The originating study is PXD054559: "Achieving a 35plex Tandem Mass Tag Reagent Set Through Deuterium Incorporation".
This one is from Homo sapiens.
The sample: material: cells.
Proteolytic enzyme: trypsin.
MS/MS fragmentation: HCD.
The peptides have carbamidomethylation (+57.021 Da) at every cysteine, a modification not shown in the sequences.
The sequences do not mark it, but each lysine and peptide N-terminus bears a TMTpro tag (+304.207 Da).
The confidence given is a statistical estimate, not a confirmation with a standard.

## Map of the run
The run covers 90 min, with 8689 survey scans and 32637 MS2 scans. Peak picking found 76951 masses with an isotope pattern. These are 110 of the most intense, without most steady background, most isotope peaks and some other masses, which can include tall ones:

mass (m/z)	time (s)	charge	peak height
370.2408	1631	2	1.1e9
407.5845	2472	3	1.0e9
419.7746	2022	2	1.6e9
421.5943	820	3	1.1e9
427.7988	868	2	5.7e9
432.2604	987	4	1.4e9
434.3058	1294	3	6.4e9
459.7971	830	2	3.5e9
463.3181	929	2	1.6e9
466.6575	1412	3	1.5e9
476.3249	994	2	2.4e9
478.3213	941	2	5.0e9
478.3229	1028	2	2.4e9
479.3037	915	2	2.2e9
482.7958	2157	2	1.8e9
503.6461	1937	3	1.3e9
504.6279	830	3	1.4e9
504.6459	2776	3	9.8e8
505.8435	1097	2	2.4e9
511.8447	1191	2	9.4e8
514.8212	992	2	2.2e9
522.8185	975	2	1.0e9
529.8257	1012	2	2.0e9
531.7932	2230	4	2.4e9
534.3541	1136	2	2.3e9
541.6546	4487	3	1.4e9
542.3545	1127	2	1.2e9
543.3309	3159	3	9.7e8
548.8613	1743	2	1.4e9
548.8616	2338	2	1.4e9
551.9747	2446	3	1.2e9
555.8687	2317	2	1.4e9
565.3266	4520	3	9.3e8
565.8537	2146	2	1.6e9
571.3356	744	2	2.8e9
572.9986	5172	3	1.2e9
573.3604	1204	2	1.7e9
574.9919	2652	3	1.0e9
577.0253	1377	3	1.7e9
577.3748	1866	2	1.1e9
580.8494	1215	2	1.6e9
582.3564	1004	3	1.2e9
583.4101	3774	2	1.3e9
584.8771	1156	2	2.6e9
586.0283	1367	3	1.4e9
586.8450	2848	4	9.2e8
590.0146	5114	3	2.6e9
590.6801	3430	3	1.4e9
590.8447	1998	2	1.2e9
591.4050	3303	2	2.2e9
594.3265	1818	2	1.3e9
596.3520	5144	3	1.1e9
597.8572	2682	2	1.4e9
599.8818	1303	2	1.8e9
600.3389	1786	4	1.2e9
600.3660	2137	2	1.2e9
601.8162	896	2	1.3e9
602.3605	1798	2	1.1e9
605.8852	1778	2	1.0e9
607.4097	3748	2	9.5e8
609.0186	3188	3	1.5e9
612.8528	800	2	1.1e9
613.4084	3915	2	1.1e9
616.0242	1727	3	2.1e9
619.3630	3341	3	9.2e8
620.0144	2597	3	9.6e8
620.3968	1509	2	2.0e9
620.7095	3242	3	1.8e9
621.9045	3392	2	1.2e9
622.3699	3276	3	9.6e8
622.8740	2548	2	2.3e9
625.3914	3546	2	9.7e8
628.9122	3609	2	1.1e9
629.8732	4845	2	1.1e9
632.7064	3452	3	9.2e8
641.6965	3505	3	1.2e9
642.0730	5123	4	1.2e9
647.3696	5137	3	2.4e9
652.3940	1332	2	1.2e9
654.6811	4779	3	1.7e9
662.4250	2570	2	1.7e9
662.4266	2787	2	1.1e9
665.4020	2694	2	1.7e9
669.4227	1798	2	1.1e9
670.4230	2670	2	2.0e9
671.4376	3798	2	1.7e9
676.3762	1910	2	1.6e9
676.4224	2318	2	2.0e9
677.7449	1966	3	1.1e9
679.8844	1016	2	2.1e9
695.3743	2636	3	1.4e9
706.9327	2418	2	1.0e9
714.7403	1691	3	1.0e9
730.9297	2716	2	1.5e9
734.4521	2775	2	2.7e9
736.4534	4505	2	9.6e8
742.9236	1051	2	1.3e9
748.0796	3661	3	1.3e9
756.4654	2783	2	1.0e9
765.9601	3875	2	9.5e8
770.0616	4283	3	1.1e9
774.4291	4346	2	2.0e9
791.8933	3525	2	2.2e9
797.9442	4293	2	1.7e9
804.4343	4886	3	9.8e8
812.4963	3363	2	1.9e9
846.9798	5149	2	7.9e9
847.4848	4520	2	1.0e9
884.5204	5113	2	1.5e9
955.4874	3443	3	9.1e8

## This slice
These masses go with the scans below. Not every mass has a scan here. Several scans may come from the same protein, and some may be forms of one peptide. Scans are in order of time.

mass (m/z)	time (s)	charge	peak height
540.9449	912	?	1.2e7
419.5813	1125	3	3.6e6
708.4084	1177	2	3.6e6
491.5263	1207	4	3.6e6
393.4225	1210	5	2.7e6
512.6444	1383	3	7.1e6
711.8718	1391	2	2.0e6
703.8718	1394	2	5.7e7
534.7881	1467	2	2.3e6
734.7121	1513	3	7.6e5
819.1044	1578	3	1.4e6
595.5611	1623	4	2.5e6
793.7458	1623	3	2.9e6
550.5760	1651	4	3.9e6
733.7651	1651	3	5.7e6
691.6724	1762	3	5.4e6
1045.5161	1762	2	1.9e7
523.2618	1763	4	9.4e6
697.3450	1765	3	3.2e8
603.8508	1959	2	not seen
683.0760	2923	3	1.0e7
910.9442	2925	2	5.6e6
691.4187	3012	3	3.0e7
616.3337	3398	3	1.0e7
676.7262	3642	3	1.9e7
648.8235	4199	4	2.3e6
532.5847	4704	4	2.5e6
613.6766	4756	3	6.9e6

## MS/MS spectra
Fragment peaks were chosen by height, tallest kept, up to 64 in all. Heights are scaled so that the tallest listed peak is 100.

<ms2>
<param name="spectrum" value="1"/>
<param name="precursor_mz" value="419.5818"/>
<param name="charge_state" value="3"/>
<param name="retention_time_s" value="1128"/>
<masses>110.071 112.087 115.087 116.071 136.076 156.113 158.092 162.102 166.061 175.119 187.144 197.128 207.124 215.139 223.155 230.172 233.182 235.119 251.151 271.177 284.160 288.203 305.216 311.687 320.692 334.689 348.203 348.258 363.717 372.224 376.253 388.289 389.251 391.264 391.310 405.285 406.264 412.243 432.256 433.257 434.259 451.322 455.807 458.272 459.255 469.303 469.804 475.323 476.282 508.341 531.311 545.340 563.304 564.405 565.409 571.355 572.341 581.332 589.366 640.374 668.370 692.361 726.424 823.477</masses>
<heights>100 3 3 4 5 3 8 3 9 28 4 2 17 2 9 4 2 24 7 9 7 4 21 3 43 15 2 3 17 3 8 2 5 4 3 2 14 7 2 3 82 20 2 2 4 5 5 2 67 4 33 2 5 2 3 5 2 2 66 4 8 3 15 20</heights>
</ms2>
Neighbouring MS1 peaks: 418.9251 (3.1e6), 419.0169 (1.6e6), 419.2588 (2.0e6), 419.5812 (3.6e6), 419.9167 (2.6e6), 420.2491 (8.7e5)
Peak labels: 110.071 = H immonium | 434.259 = b1+ | 476.282 = y4+ | 589.366 = y5+ | 531.311 = b2+ | 175.119 = y1+ | 235.119 = PH internal | 305.216 = intact tag | 823.477 = y7+ | 363.717 = y6++ | 207.124 = PH-CO internal | 334.689 = b3++ | 726.424 = y6+ | 406.264 = a1+ | 271.177 = y2-NH3+ | 223.155 = HI-CO internal | 158.092 = y1-NH3+ | 668.370 = b3+ | 412.243 = y7++ | 251.151 = HI internal | 389.251 = y3+ | 571.355 = y5-H2O+ | 288.203 = y2+ | 187.144 = TL-CO internal | 459.255 = y4-NH3+ | 640.374 = a3+ | 372.224 = y3-NH3+ | 112.087 = R-NH3 immonium | 215.139 = TL internal | 458.272 = y4-H2O+ | 572.341 = y5-NH3+ | 348.203 = PHI internal | 197.128 = y5+++
Match: EPHISTLR
Match probability: 99%
Source protein: Prolyl 3-hydroxylase OGFOD1 (OGFOD1, Q8N543)

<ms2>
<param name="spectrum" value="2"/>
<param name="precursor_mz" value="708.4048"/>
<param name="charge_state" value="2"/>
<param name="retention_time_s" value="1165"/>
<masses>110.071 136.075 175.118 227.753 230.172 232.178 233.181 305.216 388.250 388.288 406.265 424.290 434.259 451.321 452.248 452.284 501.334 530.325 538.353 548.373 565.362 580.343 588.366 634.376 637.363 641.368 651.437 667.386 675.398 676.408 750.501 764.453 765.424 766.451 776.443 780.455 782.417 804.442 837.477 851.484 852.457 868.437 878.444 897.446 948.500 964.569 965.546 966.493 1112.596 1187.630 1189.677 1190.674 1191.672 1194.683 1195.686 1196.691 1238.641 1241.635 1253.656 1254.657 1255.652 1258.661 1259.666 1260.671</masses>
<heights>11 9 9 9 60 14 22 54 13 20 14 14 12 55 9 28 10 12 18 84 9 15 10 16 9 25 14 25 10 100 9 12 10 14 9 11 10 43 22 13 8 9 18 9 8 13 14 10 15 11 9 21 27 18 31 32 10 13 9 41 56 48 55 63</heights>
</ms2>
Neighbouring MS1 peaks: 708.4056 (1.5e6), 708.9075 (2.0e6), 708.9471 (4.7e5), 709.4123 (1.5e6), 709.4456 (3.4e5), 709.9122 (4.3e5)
Peak labels: 451.321 = y1+ | 305.216 = intact tag | 878.444 = b5+ | 538.353 = y2+ | 634.376 = b3+ | 406.265 = b1+ | 501.334 = b2-H2O+ | 782.417 = y4+ | 897.446 = y5+
Match: TLDEDSK
Match probability: 90%
Source protein: DEP domain-containing protein 7 (DEPDC7, Q96QD5)
Further peaks fit a co-eluting peptide: FQGAGSNK (2+, m/z 708.91): 565.362 = y2+ | 580.343 = b2+ | 637.363 = b3+ | 765.424 = b5+ | 780.455 = y5+ | 837.477 = y6+ | 852.457 = b6+ | 966.493 = b7+

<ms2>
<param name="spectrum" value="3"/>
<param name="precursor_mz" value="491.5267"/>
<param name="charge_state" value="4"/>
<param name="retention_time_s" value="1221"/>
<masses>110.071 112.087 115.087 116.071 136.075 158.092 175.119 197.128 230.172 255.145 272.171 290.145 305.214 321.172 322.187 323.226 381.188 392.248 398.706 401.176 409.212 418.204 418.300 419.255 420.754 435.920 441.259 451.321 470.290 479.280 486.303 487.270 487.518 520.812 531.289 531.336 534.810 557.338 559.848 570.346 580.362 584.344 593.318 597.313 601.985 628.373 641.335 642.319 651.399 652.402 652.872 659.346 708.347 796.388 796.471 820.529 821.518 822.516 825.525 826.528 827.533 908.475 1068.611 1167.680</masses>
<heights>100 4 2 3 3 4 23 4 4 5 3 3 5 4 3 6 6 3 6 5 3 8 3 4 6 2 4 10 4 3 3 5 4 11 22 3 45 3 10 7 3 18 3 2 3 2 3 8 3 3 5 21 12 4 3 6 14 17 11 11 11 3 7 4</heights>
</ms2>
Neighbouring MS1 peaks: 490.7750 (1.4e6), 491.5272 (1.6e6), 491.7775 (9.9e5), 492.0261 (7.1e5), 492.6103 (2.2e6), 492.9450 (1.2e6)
Peak labels: 110.071 = H immonium | 534.810 = b6++ | 175.119 = y1+ | 531.289 = y4+ | 659.346 = y5+ | 584.344 = b7++ | 642.319 = y5-NH3+ | 418.204 = y3+ | 1068.611 = b6+ | 420.754 = b4++ | 398.706 = y6++ | 305.214 = intact tag | 652.872 = b8++ | 401.176 = y3-NH3+ | 487.270 = p-NH3++++ | 112.087 = R-NH3 immonium | 470.290 = b5++ | 1167.680 = b7+ | 487.518 = p-NH3++++ isotope | 158.092 = y1-NH3+ | 321.172 = y5-H2O++ | 641.335 = y5-H2O+ | 580.362 = b2-H2O+ | 290.145 = y2+
Match: HRLEVEVHQLQDR
Match probability: 99%
Source protein: GRIP and coiled-coil domain-containing protein 1 (GCC1, Q96CN9)

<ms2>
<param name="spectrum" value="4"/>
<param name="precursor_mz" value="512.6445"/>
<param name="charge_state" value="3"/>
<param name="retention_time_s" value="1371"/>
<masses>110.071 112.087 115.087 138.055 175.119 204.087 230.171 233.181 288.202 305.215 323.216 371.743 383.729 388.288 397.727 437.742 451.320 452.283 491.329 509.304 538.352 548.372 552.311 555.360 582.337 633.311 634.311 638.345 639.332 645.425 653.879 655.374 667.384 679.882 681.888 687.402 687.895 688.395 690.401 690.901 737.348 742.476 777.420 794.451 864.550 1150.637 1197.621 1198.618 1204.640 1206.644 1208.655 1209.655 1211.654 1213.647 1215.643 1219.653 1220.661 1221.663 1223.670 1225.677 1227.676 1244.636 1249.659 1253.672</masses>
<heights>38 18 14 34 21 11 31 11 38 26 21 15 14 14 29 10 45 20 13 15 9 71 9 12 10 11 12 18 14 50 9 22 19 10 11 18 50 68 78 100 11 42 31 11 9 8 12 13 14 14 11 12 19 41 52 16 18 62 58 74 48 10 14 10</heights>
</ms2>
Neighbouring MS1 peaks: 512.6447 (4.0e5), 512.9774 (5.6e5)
Peak labels: 548.372 = y2+ | 645.425 = y3+ | 451.320 = y1+ | 742.476 = y4+ | 777.420 = b4-NH3+ | 397.727 = b4++ | 305.215 = intact tag | 323.216 = y3++ | 452.283 = b1+ | 638.345 = b3+ | 112.087 = R-NH3 immonium | 509.304 = b2+ | 371.743 = y4++ | 794.451 = b4+ | 437.742 = b5-NH3++
Match: FGERPPPK
Match probability: 99%
Source protein: Isoform 7 of Recombining binding protein suppressor of hairless (RBPJ, Q06330-7) (or a close relative)

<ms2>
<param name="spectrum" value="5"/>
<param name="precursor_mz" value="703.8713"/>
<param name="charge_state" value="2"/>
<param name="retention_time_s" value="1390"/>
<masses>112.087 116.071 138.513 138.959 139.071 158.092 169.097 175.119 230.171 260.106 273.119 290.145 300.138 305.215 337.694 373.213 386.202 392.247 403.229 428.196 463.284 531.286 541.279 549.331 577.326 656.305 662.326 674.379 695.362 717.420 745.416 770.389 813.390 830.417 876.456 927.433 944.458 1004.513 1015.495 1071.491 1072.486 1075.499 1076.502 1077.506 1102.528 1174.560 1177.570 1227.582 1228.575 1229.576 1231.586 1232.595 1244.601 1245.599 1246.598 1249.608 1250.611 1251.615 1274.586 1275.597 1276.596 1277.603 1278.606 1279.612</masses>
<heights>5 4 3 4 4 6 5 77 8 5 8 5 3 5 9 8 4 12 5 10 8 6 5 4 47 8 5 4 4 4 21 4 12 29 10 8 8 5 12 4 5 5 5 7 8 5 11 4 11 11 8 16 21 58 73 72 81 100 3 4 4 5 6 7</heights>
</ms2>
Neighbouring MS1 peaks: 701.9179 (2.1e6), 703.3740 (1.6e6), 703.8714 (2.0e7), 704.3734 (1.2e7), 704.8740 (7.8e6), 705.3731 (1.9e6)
Peak labels: 175.119 = y1+ | 577.326 = b3+ | 830.417 = y7+ | 745.416 = b5+ | 1015.495 = y9+ | 392.247 = b1+ | 813.390 = y7-NH3+ | 876.456 = b6+ | 428.196 = PAMQ internal | 463.284 = b2+ | 656.305 = PAMQLD internal | 927.433 = y8-NH3+ | 273.119 = y2-NH3+ | 944.458 = y8+ | 158.092 = y1-NH3+ | 531.286 = y4+ | 662.326 = y5+ | 1004.513 = b7+ | 541.279 = PAMQL internal | 290.145 = y2+ | 112.087 = R-NH3 immonium | 305.215 = intact tag | 403.229 = y3+ | 717.420 = a5+ | 549.331 = a3+ | 674.379 = b4+ | 386.202 = y3-NH3+ | 695.362 = p-NH3++ | 300.138 = PAM internal
Match: SANPAMQLDR
Match probability: 99%
Source protein: Peflin (PEF1, Q9UBV8)

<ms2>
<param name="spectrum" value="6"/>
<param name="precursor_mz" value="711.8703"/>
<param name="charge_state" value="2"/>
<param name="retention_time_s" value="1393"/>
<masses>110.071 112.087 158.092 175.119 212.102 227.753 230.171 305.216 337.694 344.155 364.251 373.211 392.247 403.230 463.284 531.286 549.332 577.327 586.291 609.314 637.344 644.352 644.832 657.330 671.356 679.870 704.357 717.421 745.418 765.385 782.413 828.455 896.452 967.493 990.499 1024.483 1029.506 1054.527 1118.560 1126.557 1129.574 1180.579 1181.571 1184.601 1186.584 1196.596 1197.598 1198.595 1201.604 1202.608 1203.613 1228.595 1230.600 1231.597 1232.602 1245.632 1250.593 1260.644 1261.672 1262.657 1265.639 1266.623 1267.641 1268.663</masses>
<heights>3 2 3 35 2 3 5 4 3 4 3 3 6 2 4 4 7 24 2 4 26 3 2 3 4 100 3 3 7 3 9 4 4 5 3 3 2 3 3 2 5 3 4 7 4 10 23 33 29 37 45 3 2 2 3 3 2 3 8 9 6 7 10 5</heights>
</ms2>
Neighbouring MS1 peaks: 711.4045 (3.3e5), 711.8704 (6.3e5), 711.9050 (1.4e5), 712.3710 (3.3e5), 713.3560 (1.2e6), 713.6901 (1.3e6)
Relative to scan 5, this peptide measures about 16.00 Da heavier. Shared peaks include that scan's b1+, b2+, b3+, b5+, y1+, y3+ and y4+.
Peak labels: 679.870 = p-CH4SO++ | 175.119 = y1+ | 577.327 = b3+ | 782.413 = y7-CH4SO+ | 745.418 = b5+ | 549.332 = a3+ | 392.247 = b1+ | 967.493 = y9-CH4SO+ | 305.216 = intact tag | 531.286 = y4+ | 463.284 = b2+ | 828.455 = b6-CH4SO+ | 158.092 = y1-NH3+ | 717.421 = a5+ | 1232.602 = b9-NH3+ isotope | 364.251 = a1+ | 1231.597 = b9-NH3+ | 1230.600 = b9-H2O+ | 403.230 = y3+ | 112.087 = R-NH3 immonium
Match: SANPAM(+15.99)QLDR
Match probability: 99%
Source protein: Peflin (PEF1, Q9UBV8)

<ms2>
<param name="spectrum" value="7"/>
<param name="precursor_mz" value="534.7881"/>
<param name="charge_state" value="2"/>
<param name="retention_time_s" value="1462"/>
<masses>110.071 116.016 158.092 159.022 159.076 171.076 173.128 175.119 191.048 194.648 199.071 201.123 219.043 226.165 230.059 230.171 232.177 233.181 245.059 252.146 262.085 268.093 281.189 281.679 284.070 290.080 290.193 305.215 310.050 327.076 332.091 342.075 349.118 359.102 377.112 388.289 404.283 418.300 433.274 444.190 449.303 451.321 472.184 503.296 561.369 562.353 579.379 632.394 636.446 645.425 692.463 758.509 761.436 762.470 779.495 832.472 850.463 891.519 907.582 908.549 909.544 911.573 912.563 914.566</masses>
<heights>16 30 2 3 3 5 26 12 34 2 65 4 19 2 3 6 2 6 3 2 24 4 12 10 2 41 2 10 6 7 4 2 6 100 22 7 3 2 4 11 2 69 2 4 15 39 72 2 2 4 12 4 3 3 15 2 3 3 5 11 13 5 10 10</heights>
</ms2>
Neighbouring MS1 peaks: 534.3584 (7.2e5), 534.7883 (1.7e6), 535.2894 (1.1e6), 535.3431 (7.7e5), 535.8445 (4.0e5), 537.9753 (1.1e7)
Peak labels: none made
Match: unassigned

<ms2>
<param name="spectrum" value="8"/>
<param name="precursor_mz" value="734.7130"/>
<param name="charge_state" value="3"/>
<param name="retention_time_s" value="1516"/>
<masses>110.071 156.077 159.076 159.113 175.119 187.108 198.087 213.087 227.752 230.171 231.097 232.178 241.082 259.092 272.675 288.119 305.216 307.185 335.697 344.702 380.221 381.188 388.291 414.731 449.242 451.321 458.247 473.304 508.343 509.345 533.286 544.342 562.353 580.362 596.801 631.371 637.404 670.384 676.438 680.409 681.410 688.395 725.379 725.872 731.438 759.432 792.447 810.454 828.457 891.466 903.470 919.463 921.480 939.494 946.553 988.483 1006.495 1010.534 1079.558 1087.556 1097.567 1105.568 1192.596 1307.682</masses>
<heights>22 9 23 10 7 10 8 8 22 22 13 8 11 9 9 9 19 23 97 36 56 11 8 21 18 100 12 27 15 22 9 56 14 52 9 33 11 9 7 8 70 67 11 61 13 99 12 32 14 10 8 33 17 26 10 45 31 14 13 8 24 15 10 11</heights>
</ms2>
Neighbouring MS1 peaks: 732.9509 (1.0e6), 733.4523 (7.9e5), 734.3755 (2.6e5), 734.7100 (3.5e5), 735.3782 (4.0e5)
Peak labels: 451.321 = y1+ | 759.432 = b6+ | 681.410 = y3+ | 688.395 = b5+ | 544.342 = b3+ | 580.362 = y2+ | 988.483 = b8-H2O+ | 919.463 = b7+ | 631.371 = b4+ | 810.454 = y4+ | 1006.495 = b8+ | 473.304 = b2+ | 939.494 = y5+ | 1097.567 = y7+ | 159.076 = AS internal | 305.216 = intact tag | 921.480 = y5-H2O+ | 1105.568 = b9+ | 1010.534 = y6+ | 562.353 = y2-H2O+ | 1079.558 = y7-H2O+ | 231.097 = ET internal | 731.438 = a6+ | 792.447 = y4-H2O+ | 241.082 = EE-H2O internal | 159.113 = SV-CO internal | 187.108 = SV internal | 891.466 = a7+ | 1192.596 = b10+ | 670.384 = b5-H2O+ | 288.119 = SAE internal | 259.092 = EE internal | 1087.556 = b9-H2O+ | 213.087 = ET-H2O internal
Match: PAASGACSVSAEETEK
Match probability: 99%
Source protein: tRNA-specific adenosine deaminase 2 (ADAT2, Q7Z6V5)

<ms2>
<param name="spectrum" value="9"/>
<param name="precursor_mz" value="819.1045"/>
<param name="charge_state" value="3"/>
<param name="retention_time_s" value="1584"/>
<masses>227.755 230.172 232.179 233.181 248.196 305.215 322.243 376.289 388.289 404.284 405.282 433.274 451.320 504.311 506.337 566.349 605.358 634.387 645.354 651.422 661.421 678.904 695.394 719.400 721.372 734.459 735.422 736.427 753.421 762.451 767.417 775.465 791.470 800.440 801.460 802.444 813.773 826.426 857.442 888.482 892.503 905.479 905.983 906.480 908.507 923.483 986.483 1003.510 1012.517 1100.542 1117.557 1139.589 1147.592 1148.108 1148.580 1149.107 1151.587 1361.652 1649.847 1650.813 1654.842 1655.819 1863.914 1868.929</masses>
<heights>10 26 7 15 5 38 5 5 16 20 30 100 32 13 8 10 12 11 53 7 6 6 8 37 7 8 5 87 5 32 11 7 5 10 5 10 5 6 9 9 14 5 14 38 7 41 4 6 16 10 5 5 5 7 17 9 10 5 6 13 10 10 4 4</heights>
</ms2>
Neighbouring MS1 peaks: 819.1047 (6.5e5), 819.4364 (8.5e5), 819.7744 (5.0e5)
Peak labels: 433.274 = b1+ | 645.354 = b3+ | 923.483 = y5+ | 305.215 = intact tag | 451.320 = y1+ | 405.282 = a1+ | 905.983 = y10++ | 566.349 = y2+ | 857.442 = b5+ | 888.482 = PDENK internal | 695.394 = y3+ | 1003.510 = y12-NH3++ | 826.426 = y4+ | 905.479 = y5-H2O+ | 735.422 = y7++ | 986.483 = b6+
Match: QPDPDENKPMEDK
Match probability: 99%
Source protein: Calpastatin (CAST, P20810)

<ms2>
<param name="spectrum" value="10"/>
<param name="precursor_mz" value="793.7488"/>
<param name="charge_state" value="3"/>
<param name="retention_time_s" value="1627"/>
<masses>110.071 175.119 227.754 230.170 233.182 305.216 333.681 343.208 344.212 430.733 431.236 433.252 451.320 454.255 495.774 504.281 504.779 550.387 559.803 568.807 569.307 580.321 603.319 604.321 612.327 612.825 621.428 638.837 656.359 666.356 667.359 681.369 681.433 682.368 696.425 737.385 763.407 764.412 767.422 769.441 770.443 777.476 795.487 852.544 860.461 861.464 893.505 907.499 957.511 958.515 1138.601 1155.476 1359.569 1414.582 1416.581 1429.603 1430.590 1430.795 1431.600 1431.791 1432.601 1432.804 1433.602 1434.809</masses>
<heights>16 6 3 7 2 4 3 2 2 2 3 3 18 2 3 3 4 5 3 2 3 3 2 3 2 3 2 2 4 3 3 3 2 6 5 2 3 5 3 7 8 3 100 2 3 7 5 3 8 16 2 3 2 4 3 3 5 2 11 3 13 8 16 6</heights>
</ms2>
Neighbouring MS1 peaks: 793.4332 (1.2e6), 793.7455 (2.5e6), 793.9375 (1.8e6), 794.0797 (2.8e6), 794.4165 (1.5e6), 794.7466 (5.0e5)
Peak labels: 110.071 = H immonium | 957.511 = y9+ | 769.441 = b4+ | 175.119 = y1+ | 656.359 = b3+ | 305.216 = intact tag | 860.461 = y8+ | 763.407 = y7+ | 333.681 = y6++ | 666.356 = y6+ | 569.307 = y5+ | 504.281 = b6++ | 343.208 = y3+ | 430.733 = y8++
Match: YSTLHTQSAEPPPPPEPAR
Match probability: 99%
Source protein: CD99 antigen-like protein 2 (CD99L2, Q8TCZ2)

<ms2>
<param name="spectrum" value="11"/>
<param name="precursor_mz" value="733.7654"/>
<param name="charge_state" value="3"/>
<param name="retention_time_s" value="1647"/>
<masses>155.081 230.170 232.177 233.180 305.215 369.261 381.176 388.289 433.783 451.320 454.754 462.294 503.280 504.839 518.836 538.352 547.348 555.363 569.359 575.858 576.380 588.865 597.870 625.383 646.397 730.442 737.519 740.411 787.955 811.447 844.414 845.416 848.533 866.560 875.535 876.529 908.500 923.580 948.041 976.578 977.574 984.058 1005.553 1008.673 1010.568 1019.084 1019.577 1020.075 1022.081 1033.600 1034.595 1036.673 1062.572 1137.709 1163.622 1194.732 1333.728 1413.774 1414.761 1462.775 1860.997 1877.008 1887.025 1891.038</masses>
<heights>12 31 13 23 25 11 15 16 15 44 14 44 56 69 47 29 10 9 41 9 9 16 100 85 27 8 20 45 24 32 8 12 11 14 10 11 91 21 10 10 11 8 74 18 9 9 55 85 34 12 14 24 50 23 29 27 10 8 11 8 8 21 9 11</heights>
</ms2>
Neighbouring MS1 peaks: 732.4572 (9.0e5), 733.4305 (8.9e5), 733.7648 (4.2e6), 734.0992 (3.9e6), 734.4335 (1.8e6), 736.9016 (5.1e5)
Peak labels: 597.870 = b6++ | 908.500 = y6+ | 625.383 = y3+ | 1005.553 = y7+ | 503.280 = y7++ | 1062.572 = y8+ | 518.836 = b4++ | 740.411 = y4+ | 451.320 = y1+ | 462.294 = b3++ | 569.359 = b5++ | 811.447 = y5+ | 538.352 = y2+ | 1163.622 = y9+ | 646.397 = b7++ | 1194.732 = b6+ | 305.215 = intact tag | 1036.673 = b4+ | 787.955 = b10++ | 1137.709 = b5+ | 923.580 = b3+ | 737.519 = b1+ | 1008.673 = a4+ | 588.865 = b6-H2O++ | 433.783 = b2++ | 381.176 = PPAD internal | 866.560 = b2+ | 454.754 = y6++ | 155.081 = GP internal | 369.261 = b1++ | 1333.728 = y11+ | 730.442 = b9++ | 1462.775 = y12+
Match: KEGITGPPADSSK
Match probability: 99%
Source protein: Calpastatin (CAST, P20810)

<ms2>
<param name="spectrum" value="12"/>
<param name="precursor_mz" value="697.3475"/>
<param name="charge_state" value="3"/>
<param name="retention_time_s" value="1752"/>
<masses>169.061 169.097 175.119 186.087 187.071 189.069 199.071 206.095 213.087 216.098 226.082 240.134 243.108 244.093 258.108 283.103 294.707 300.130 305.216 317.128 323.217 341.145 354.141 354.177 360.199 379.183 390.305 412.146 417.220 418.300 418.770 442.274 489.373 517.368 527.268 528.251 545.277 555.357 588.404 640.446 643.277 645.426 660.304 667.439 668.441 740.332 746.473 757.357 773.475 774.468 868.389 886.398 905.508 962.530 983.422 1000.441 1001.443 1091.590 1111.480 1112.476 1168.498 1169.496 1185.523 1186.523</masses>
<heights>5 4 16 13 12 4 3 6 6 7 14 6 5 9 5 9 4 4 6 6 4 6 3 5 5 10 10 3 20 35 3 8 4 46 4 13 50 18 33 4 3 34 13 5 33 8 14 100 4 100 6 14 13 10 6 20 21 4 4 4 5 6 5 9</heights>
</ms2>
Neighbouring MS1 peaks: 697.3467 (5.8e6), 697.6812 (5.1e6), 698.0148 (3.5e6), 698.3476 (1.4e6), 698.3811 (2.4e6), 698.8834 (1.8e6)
Peak labels: 757.357 = y7+ | 774.468 = b5+ | 545.277 = y5+ | 517.368 = b2+ | 418.300 = b1+ | 645.426 = b4+ | 588.404 = b3+ | 1001.443 = y9+ isotope | 1000.441 = y9+ | 417.220 = y4+ | 175.119 = y1+ | 746.473 = a5+ | 226.082 = NE-H2O internal | 886.398 = y8+ | 905.508 = b6+ | 660.304 = y6+ | 528.251 = y5-NH3+ | 186.087 = GQ internal | 187.071 = GE internal | 962.530 = b7+ | 390.305 = a1+ | 379.183 = y7++ | 244.093 = NE internal | 740.332 = y7-NH3+ | 216.098 = NE-CO internal | 1169.496 = y11-NH3+ isotope | 983.422 = y9-NH3+ | 868.389 = y8-H2O+ | 341.145 = NEP internal | 305.216 = intact tag | 317.128 = MGQ internal | 213.087 = PD internal | 1185.523 = y11+ | 360.199 = y3+ | 243.108 = QN internal | 1168.498 = y11-NH3+ | 169.061 = GE-H2O internal | 258.108 = AGE internal | 189.069 = MG internal | 300.130 = GQN internal | 489.373 = a2+ | 1112.476 = y10-NH3+ isotope | 1111.480 = y10-NH3+ | 643.277 = y6-NH3+
Match: LVAGEMGQNEPDQGGQR
Match probability: 99%
Source protein: 3-hydroxyacyl-CoA dehydrogenase type-2 (HSD17B10, Q99714)

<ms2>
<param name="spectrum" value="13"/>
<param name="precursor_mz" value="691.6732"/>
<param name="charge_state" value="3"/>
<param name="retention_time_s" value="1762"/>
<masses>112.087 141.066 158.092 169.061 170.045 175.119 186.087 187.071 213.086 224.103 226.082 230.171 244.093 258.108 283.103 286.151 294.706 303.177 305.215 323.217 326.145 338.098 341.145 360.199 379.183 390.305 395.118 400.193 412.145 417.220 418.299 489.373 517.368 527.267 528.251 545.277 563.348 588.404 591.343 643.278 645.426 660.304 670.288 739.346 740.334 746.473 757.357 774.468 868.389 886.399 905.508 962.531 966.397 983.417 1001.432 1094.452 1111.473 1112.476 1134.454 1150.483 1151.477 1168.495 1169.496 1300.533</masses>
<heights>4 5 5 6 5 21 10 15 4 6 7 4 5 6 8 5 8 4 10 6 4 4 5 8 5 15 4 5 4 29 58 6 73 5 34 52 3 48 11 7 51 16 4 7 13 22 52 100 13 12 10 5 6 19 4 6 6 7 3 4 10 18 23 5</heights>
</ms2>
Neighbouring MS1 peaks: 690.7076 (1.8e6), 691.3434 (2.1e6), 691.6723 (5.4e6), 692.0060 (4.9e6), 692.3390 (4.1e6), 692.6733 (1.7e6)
Against scan 12, this peptide measures about 17.02 Da lighter. The peaks in common include scan 12's y1+, y3+, y4+, y5+, y6+, y7+, y7++ and y8+. Shifted by that mass: scan 12's y9+ to 983.417, y11+ to 1168.495.
Peak labels: 774.468 = b5+ | 517.368 = b2+ | 418.299 = b1+ | 757.357 = y7+ | 545.277 = y5+ | 645.426 = b4+ | 588.404 = b3+ | 528.251 = y5-NH3+ | 417.220 = y4+ | 1169.496 = y11+ isotope | 746.473 = a5+ | 175.119 = y1+ | 983.417 = y9+ | 1168.495 = y11+ | 660.304 = y6+ | 187.071 = GE internal | 390.305 = a1+ | 868.389 = y8-H2O+ | 740.334 = y7-NH3+ | 886.399 = y8+ | 186.087 = GQ internal | 905.508 = b6+ | 305.215 = intact tag | 1151.477 = y11-NH3+ | 360.199 = y3+ | 283.103 = GQN(-17.03) internal | 1112.476 = y10+ isotope | 226.082 = QN(-17.03) internal | 643.278 = y6-NH3+ | 739.346 = y7-H2O+ | 1111.473 = y10+ | 489.373 = a2+ | 258.108 = AGE internal | 1094.452 = y10-NH3+ | 966.397 = y9-NH3+ | 169.061 = GE-H2O internal | 244.093 = DQ internal | 962.531 = b7+ | 286.151 = y2-NH3+ | 158.092 = y1-NH3+ | 379.183 = y7++ | 400.193 = y4-NH3+ | 341.145 = PDQ internal | 213.086 = PD internal | 303.177 = y2+ | 412.145 = GQN(-17.03)E internal | 1150.483 = y11-H2O+ | 112.087 = R-NH3 immonium
Match: LVAGEMGQN(-17.03)EPDQGGQR
Match probability: 75%
Not ruled out: another sequence or form (25%)
Source protein: 3-hydroxyacyl-CoA dehydrogenase type-2 (HSD17B10, Q99714), if the peptide is right

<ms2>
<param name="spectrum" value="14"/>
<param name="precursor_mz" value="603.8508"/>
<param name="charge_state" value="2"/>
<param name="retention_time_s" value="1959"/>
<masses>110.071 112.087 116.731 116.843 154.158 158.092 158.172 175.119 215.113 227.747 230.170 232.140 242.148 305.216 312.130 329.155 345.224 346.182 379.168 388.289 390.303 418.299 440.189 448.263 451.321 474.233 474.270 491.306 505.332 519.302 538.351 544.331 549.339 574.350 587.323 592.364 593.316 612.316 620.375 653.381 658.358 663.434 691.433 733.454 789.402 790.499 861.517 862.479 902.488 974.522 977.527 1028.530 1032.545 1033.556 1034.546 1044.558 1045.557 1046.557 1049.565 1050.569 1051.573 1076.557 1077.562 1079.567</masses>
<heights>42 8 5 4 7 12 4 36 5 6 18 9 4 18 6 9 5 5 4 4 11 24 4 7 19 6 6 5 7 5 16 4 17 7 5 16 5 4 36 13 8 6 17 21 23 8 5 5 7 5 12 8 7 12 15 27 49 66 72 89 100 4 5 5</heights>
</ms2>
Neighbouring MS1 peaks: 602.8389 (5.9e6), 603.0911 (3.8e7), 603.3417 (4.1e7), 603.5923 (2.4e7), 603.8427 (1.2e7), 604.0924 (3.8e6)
Peak labels: 175.119 = y1+ | 620.375 = b3+ | 418.299 = b1+ | 789.402 = y7+ | 733.454 = b4+ | 305.216 = intact tag | 549.339 = b2+ | 158.092 = y1-NH3+ | 390.303 = a1+ | 232.140 = y2+ | 329.155 = y3-NH3+ | 112.087 = R-NH3 immonium | 658.358 = y6+ | 861.517 = b5+ | 346.182 = y3+ | 587.323 = y5+ | 215.113 = y2-NH3+
Match: LMAIQNGR
Match probability: 99%
Source protein: DEP domain-containing protein 7 (DEPDC7, Q96QD5)

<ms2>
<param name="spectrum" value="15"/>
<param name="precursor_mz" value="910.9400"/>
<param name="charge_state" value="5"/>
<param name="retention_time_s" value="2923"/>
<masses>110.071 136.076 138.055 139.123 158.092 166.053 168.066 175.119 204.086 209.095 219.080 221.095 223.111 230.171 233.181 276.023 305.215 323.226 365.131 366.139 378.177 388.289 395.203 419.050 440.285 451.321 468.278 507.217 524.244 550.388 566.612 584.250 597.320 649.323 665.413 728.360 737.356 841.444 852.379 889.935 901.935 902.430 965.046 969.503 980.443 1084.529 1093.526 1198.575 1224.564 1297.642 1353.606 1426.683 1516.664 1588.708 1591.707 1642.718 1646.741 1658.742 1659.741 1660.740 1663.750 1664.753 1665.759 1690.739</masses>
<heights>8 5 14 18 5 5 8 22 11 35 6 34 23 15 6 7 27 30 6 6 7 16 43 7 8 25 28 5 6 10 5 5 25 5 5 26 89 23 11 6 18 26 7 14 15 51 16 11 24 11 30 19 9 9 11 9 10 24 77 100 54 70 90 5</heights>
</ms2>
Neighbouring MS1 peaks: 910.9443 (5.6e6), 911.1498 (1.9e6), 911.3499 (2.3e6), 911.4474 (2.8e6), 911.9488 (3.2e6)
Peak labels: none made
Match: unknown

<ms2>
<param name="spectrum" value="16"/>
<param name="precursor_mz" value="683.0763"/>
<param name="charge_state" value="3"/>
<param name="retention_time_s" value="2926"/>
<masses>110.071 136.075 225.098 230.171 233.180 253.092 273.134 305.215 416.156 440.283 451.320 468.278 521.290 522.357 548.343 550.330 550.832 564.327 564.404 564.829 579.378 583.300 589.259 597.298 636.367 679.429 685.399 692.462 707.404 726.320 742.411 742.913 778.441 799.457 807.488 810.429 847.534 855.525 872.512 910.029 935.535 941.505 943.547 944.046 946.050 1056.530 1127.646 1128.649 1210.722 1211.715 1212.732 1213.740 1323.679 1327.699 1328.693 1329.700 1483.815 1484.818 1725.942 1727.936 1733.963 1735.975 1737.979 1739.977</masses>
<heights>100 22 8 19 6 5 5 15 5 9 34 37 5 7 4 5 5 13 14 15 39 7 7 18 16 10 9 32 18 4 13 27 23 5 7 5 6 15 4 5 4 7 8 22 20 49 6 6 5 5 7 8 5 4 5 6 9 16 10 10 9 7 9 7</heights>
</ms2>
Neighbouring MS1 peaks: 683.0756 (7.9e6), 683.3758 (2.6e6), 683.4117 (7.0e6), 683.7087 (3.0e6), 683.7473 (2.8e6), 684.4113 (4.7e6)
Peak labels: 468.278 = y10+++ | 451.320 = y1+ | 305.215 = intact tag | 564.829 = b8++ isotope | 564.404 = y2+ | 742.411 = b11++ | 564.327 = b8++ | 679.429 = y3+ | 1483.815 = b11+ | 685.399 = b4-NH3+ | 807.488 = y4+ | 1128.649 = b8+ isotope | 1127.646 = b8+ | 548.343 = b2+
Match: SRPGPSLQIQDLK
Match probability: 90%
Source protein: Pre-mRNA cleavage complex 2 protein Pcf11 (PCF11, O94913)

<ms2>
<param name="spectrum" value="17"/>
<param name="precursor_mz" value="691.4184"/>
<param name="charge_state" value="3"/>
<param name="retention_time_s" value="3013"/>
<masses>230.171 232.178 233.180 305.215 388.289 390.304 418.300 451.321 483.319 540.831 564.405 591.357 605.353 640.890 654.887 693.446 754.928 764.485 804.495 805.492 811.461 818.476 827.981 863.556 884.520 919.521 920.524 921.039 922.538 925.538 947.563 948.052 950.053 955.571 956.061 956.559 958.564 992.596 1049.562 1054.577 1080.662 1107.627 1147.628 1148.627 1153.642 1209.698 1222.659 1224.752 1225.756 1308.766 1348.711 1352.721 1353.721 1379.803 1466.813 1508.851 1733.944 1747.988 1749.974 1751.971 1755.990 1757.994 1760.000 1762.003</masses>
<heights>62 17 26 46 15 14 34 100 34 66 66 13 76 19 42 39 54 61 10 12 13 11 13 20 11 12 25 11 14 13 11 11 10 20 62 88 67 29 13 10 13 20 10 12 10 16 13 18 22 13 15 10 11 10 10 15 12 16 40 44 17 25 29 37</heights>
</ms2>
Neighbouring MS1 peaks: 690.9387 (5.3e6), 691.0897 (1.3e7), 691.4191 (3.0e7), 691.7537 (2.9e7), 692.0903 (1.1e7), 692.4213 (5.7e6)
Peak labels: 451.321 = y1+ | 605.353 = b5++ | 540.831 = b4++ | 564.405 = y2+ | 764.485 = y4+ | 754.928 = b8++ | 305.215 = intact tag | 654.887 = b6++ | 693.446 = y3+ | 483.319 = b3++ | 418.300 = b1+ | 992.596 = y6+ | 1107.627 = y7+ | 863.556 = y5+ | 1209.698 = b5+ | 1508.851 = b8+ | 390.304 = a1+ | 1222.659 = y8+ | 1080.662 = b4+ | 1308.766 = b6+ | 827.981 = y9++ | 1379.803 = b7+
Match: LKDDEVAQ(+0.98)LK
Match probability: 99%
Source protein: L-lactate dehydrogenase B chain (LDHB, P07195)

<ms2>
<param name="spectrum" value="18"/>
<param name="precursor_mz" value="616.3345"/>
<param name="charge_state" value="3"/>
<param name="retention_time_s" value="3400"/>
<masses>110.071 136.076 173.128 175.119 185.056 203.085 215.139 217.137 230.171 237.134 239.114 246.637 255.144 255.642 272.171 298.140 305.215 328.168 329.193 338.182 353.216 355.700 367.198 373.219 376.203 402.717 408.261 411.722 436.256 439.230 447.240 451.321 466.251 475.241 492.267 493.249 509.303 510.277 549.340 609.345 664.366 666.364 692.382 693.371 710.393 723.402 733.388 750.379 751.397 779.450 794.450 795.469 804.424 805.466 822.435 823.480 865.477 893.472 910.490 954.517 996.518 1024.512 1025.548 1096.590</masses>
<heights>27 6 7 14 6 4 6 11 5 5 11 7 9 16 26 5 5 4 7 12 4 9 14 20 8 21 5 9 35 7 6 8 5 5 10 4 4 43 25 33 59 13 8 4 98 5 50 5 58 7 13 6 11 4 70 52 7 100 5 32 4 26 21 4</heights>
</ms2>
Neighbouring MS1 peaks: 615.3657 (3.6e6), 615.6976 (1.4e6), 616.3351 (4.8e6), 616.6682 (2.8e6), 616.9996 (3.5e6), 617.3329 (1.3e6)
Peak labels: 893.472 = b6+ | 710.393 = y6+ | 822.435 = b5+ | 664.366 = b3+ | 751.397 = b4+ | 823.480 = y7+ | 733.388 = b4-H2O+ | 510.277 = y4+ | 436.256 = b1+ | 609.345 = y5+ | 954.517 = y8+ | 110.071 = H immonium | 272.171 = y2+ | 1024.512 = b7+ | 549.340 = b2+ | 1025.548 = y9+ | 373.219 = y3+ | 255.642 = y4++ | 175.119 = y1+ | 338.182 = TVH internal | 239.114 = HT internal | 804.424 = b5-H2O+ | 492.267 = y4-H2O+ | 355.700 = y6++ | 255.144 = y2-NH3+ | 692.382 = y6-H2O+ | 865.477 = a6+ | 439.230 = TVHT internal | 246.637 = y4-H2O++ | 215.139 = IT internal | 305.215 = intact tag | 723.402 = a4+ | 237.134 = VH internal | 408.261 = a1+ | 805.466 = y7-H2O+ | 203.085 = AM internal | 1096.590 = y10+ | 493.249 = y4-NH3+ | 693.371 = y6-NH3+ | 996.518 = a7+
Match: MLDSAAMITVHTPR
Match probability: 99%
Source protein: Ubiquitin-like domain-containing CTD phosphatase 1 (UBLCP1, Q8WVY7)

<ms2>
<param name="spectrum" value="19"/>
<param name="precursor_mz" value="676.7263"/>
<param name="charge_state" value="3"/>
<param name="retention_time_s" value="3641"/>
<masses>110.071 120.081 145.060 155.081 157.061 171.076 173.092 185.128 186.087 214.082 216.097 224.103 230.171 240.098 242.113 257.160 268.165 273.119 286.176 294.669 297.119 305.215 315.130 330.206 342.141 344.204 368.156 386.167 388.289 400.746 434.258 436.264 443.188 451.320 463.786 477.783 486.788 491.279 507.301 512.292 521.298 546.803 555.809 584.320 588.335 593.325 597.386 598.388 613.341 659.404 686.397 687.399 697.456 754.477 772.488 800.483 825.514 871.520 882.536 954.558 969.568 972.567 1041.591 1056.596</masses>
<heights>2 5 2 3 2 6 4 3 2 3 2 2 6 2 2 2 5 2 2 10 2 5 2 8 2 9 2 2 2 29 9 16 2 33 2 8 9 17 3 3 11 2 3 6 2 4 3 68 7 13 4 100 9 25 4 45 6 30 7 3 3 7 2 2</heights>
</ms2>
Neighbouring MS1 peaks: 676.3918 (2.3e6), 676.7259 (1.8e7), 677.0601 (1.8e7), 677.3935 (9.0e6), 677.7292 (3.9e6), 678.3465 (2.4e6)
Peak labels: 687.399 = b4+ | 598.388 = y2+ | 800.483 = b5+ | 451.320 = y1+ | 871.520 = b6+ | 754.477 = y4+ | 491.279 = b2+ | 659.404 = a4+ | 697.456 = y3+ | 434.258 = b1+ | 972.567 = b7+ | 882.536 = y6+ | 825.514 = y5+ | 268.165 = LAT-H2O internal | 120.081 = F immonium | 305.215 = intact tag | 772.488 = a5+ | 173.092 = AT internal | 969.568 = y7+ | 954.558 = b7-H2O+ | 185.128 = LA internal | 155.081 = GP internal | 588.335 = b3+ | 216.097 = SGA internal | 1056.596 = y8+ | 273.119 = SGAG internal | 286.176 = LAT internal | 145.060 = SG internal | 186.087 = GAG internal | 1041.591 = b8-H2O+
Match: EGPVLATSSGAGVFK
Match probability: 99%
Source protein: Serine/threonine-protein kinase WNK1 (WNK1, Q9H4A3)

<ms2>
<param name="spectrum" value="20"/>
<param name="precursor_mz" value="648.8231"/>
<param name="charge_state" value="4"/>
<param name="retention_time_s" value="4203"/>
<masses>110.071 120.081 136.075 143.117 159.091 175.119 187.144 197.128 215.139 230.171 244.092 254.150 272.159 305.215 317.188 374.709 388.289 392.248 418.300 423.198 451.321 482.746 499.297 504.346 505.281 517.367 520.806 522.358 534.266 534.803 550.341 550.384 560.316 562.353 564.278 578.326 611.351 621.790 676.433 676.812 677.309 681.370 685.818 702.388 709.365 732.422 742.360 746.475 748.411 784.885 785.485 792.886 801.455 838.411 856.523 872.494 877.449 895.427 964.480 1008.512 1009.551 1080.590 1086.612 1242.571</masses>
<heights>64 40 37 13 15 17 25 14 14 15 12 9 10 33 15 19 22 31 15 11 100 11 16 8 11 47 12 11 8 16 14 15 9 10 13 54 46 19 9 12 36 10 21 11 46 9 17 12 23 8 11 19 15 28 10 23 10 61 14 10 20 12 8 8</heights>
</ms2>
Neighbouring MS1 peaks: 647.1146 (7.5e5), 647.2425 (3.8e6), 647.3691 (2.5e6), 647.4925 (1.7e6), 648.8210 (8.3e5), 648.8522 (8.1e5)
Peak labels: 451.321 = y1+ | 110.071 = H immonium | 895.427 = b5+ | 578.326 = b2+ | 709.365 = b3+ | 611.351 = y2+ | 136.075 = Y immonium | 677.309 = y8-NH3++ | 305.215 = intact tag | 392.248 = b1+ | 838.411 = b4+ | 187.144 = LT-CO internal | 748.411 = y3+ | 685.818 = y8++ | 374.709 = y3++ | 792.886 = y10++ | 621.790 = y7++ | 742.360 = y9++ | 159.091 = W immonium | 215.139 = LT internal | 197.128 = LT-H2O internal | 964.480 = y5+ | 564.278 = y6++ | 244.092 = QD internal | 676.812 = y8-H2O++ | 482.746 = y5++ | 1008.512 = b6+ | 272.159 = GLT internal | 877.449 = y4+ | 681.370 = a3+ | 560.316 = b2-H2O+ | 254.150 = GLT-H2O internal | 1242.571 = y7+
Match: SWMEGLTLQDYSEHCK
Match probability: 99%
Source protein: 26S proteasome non-ATPase regulatory subunit 14 (PSMD14, O00487)

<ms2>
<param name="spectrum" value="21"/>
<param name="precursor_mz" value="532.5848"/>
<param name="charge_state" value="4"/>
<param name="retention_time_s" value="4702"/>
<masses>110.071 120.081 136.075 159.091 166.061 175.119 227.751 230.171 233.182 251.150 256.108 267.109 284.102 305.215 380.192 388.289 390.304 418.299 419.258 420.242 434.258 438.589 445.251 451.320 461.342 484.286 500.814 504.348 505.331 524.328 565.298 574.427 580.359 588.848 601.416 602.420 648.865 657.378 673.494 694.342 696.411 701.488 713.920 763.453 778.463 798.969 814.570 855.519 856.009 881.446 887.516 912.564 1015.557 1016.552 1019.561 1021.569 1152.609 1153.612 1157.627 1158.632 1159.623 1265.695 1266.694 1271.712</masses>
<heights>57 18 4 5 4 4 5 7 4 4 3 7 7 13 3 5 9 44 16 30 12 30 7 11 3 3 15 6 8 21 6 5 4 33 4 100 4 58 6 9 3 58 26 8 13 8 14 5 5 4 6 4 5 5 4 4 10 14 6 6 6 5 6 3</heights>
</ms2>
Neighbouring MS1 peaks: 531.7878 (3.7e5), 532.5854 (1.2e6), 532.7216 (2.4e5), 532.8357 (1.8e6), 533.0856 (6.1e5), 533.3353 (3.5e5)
Peak labels: 602.420 = b3+ | 701.488 = b4+ | 657.378 = y8++ | 110.071 = H immonium | 418.299 = b1+ | 588.848 = y7++ | 438.589 = y8+++ | 713.920 = y9++ | 524.328 = y6++ | 814.570 = b5+ | 778.463 = y4+ | 305.215 = intact tag | 451.320 = y1+ | 390.304 = a1+ | 763.453 = y10++ | 798.969 = y11++ | 267.109 = HE internal | 673.494 = a4+ | 855.519 = y12++ | 574.427 = a3+ | 648.865 = y8-NH3++ | 251.150 = IH internal | 580.359 = y2+ | 380.192 = IHE internal
Match: LLAVIHELRPTEK
Match probability: 99%
Source protein: DNA repair and recombination protein RAD54B (RAD54B, Q9Y620)

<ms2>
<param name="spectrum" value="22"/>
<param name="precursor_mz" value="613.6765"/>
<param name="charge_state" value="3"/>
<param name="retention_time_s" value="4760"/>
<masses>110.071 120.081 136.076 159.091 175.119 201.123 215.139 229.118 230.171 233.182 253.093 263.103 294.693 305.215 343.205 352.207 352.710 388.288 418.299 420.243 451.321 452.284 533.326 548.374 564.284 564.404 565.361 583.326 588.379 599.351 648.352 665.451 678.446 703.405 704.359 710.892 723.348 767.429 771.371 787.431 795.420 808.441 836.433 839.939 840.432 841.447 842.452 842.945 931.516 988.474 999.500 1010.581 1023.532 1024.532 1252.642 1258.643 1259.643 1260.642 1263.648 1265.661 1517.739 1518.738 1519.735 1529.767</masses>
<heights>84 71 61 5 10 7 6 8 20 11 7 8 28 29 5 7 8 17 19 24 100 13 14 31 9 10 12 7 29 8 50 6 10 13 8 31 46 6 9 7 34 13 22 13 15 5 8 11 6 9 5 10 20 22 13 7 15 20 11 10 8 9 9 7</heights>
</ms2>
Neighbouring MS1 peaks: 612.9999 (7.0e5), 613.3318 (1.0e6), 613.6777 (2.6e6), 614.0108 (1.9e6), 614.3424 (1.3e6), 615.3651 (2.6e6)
Peak labels: 451.321 = y1+ | 110.071 = H immonium | 120.081 = F immonium | 648.352 = b3+ | 795.420 = b4+ | 588.379 = y2+ | 305.215 = intact tag | 294.693 = y2++ | 1024.532 = b6+ isotope | 1023.532 = b6+ | 418.299 = b1+ | 533.326 = b2+ | 703.405 = y3+ | 263.103 = DF internal | 229.118 = LD internal | 201.123 = LD-CO internal | 352.207 = y3++ | 253.093 = N(+0.98)H internal | 767.429 = a4+ | 931.516 = y5+
Match: LDDFLDLN(+0.98)HK
Match probability: 99%
Source protein: Ubiquitin-like domain-containing CTD phosphatase 1 (UBLCP1, Q8WVY7)

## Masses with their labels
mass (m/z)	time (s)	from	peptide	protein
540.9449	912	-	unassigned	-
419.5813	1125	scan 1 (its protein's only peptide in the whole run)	EPHISTLR	OGFOD1 (rests on one peptide)
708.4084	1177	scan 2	TLDEDSK	DEPDC7
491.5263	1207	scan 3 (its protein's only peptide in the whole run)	HRLEVEVHQLQDR	GCC1 (rests on one peptide)
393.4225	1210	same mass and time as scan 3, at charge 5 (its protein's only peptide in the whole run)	HRLEVEVHQLQDR	GCC1 (rests on one peptide)
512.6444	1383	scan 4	FGERPPPK	RBPJ (or a close relative)
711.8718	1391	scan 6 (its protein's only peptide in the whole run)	SANPAM(+15.99)QLDR	PEF1 (rests on one peptide)
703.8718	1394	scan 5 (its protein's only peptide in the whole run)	SANPAMQLDR	PEF1 (rests on one peptide)
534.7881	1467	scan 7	unassigned	-
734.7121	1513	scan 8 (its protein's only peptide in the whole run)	PAASGACSVSAEETEK	ADAT2 (rests on one peptide)
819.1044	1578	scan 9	QPDPDENKPMEDK	CAST
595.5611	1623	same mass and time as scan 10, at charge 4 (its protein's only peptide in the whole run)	YSTLHTQSAEPPPPPEPAR	CD99L2 (rests on one peptide)
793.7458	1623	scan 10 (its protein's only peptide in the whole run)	YSTLHTQSAEPPPPPEPAR	CD99L2 (rests on one peptide)
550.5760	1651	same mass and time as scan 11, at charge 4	KEGITGPPADSSK	CAST
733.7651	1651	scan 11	KEGITGPPADSSK	CAST
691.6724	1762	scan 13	LVAGEMGQN(-17.03)EPDQGGQR (uncertain)	HSD17B10, if the peptide is right
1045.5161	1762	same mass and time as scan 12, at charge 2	LVAGEMGQNEPDQGGQR	HSD17B10
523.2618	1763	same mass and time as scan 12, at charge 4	LVAGEMGQNEPDQGGQR	HSD17B10
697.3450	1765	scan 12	LVAGEMGQNEPDQGGQR	HSD17B10
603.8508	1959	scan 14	LMAIQNGR	DEPDC7
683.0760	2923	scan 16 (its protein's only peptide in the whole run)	SRPGPSLQIQDLK	PCF11 (rests on one peptide)
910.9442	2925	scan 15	unassigned	-
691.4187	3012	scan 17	LKDDEVAQ(+0.98)LK	LDHB
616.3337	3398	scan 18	MLDSAAMITVHTPR	UBLCP1
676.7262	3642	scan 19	EGPVLATSSGAGVFK	WNK1
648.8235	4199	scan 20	SWMEGLTLQDYSEHCK	PSMD14
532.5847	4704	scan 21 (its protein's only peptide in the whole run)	LLAVIHELRPTEK	RAD54B (rests on one peptide)
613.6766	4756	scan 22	LDDFLDLN(+0.98)HK	UBLCP1

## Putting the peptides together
- Scans 2 and 14: 2 peptides of DEP domain-containing protein 7 (DEPDC7, Q96QD5). These scans cover residues 434-441 and 478-484 of its 511 residues.
- Scans 9 and 11: 2 peptides of Calpastatin (CAST, P20810). These scans cover residues 212-224 and 582-594 of its 708 residues.
- Scans 18 and 22: 2 peptides of Ubiquitin-like domain-containing CTD phosphatase 1 (UBLCP1, Q8WVY7). These scans cover residues 210-223 and 297-306 of its 318 residues.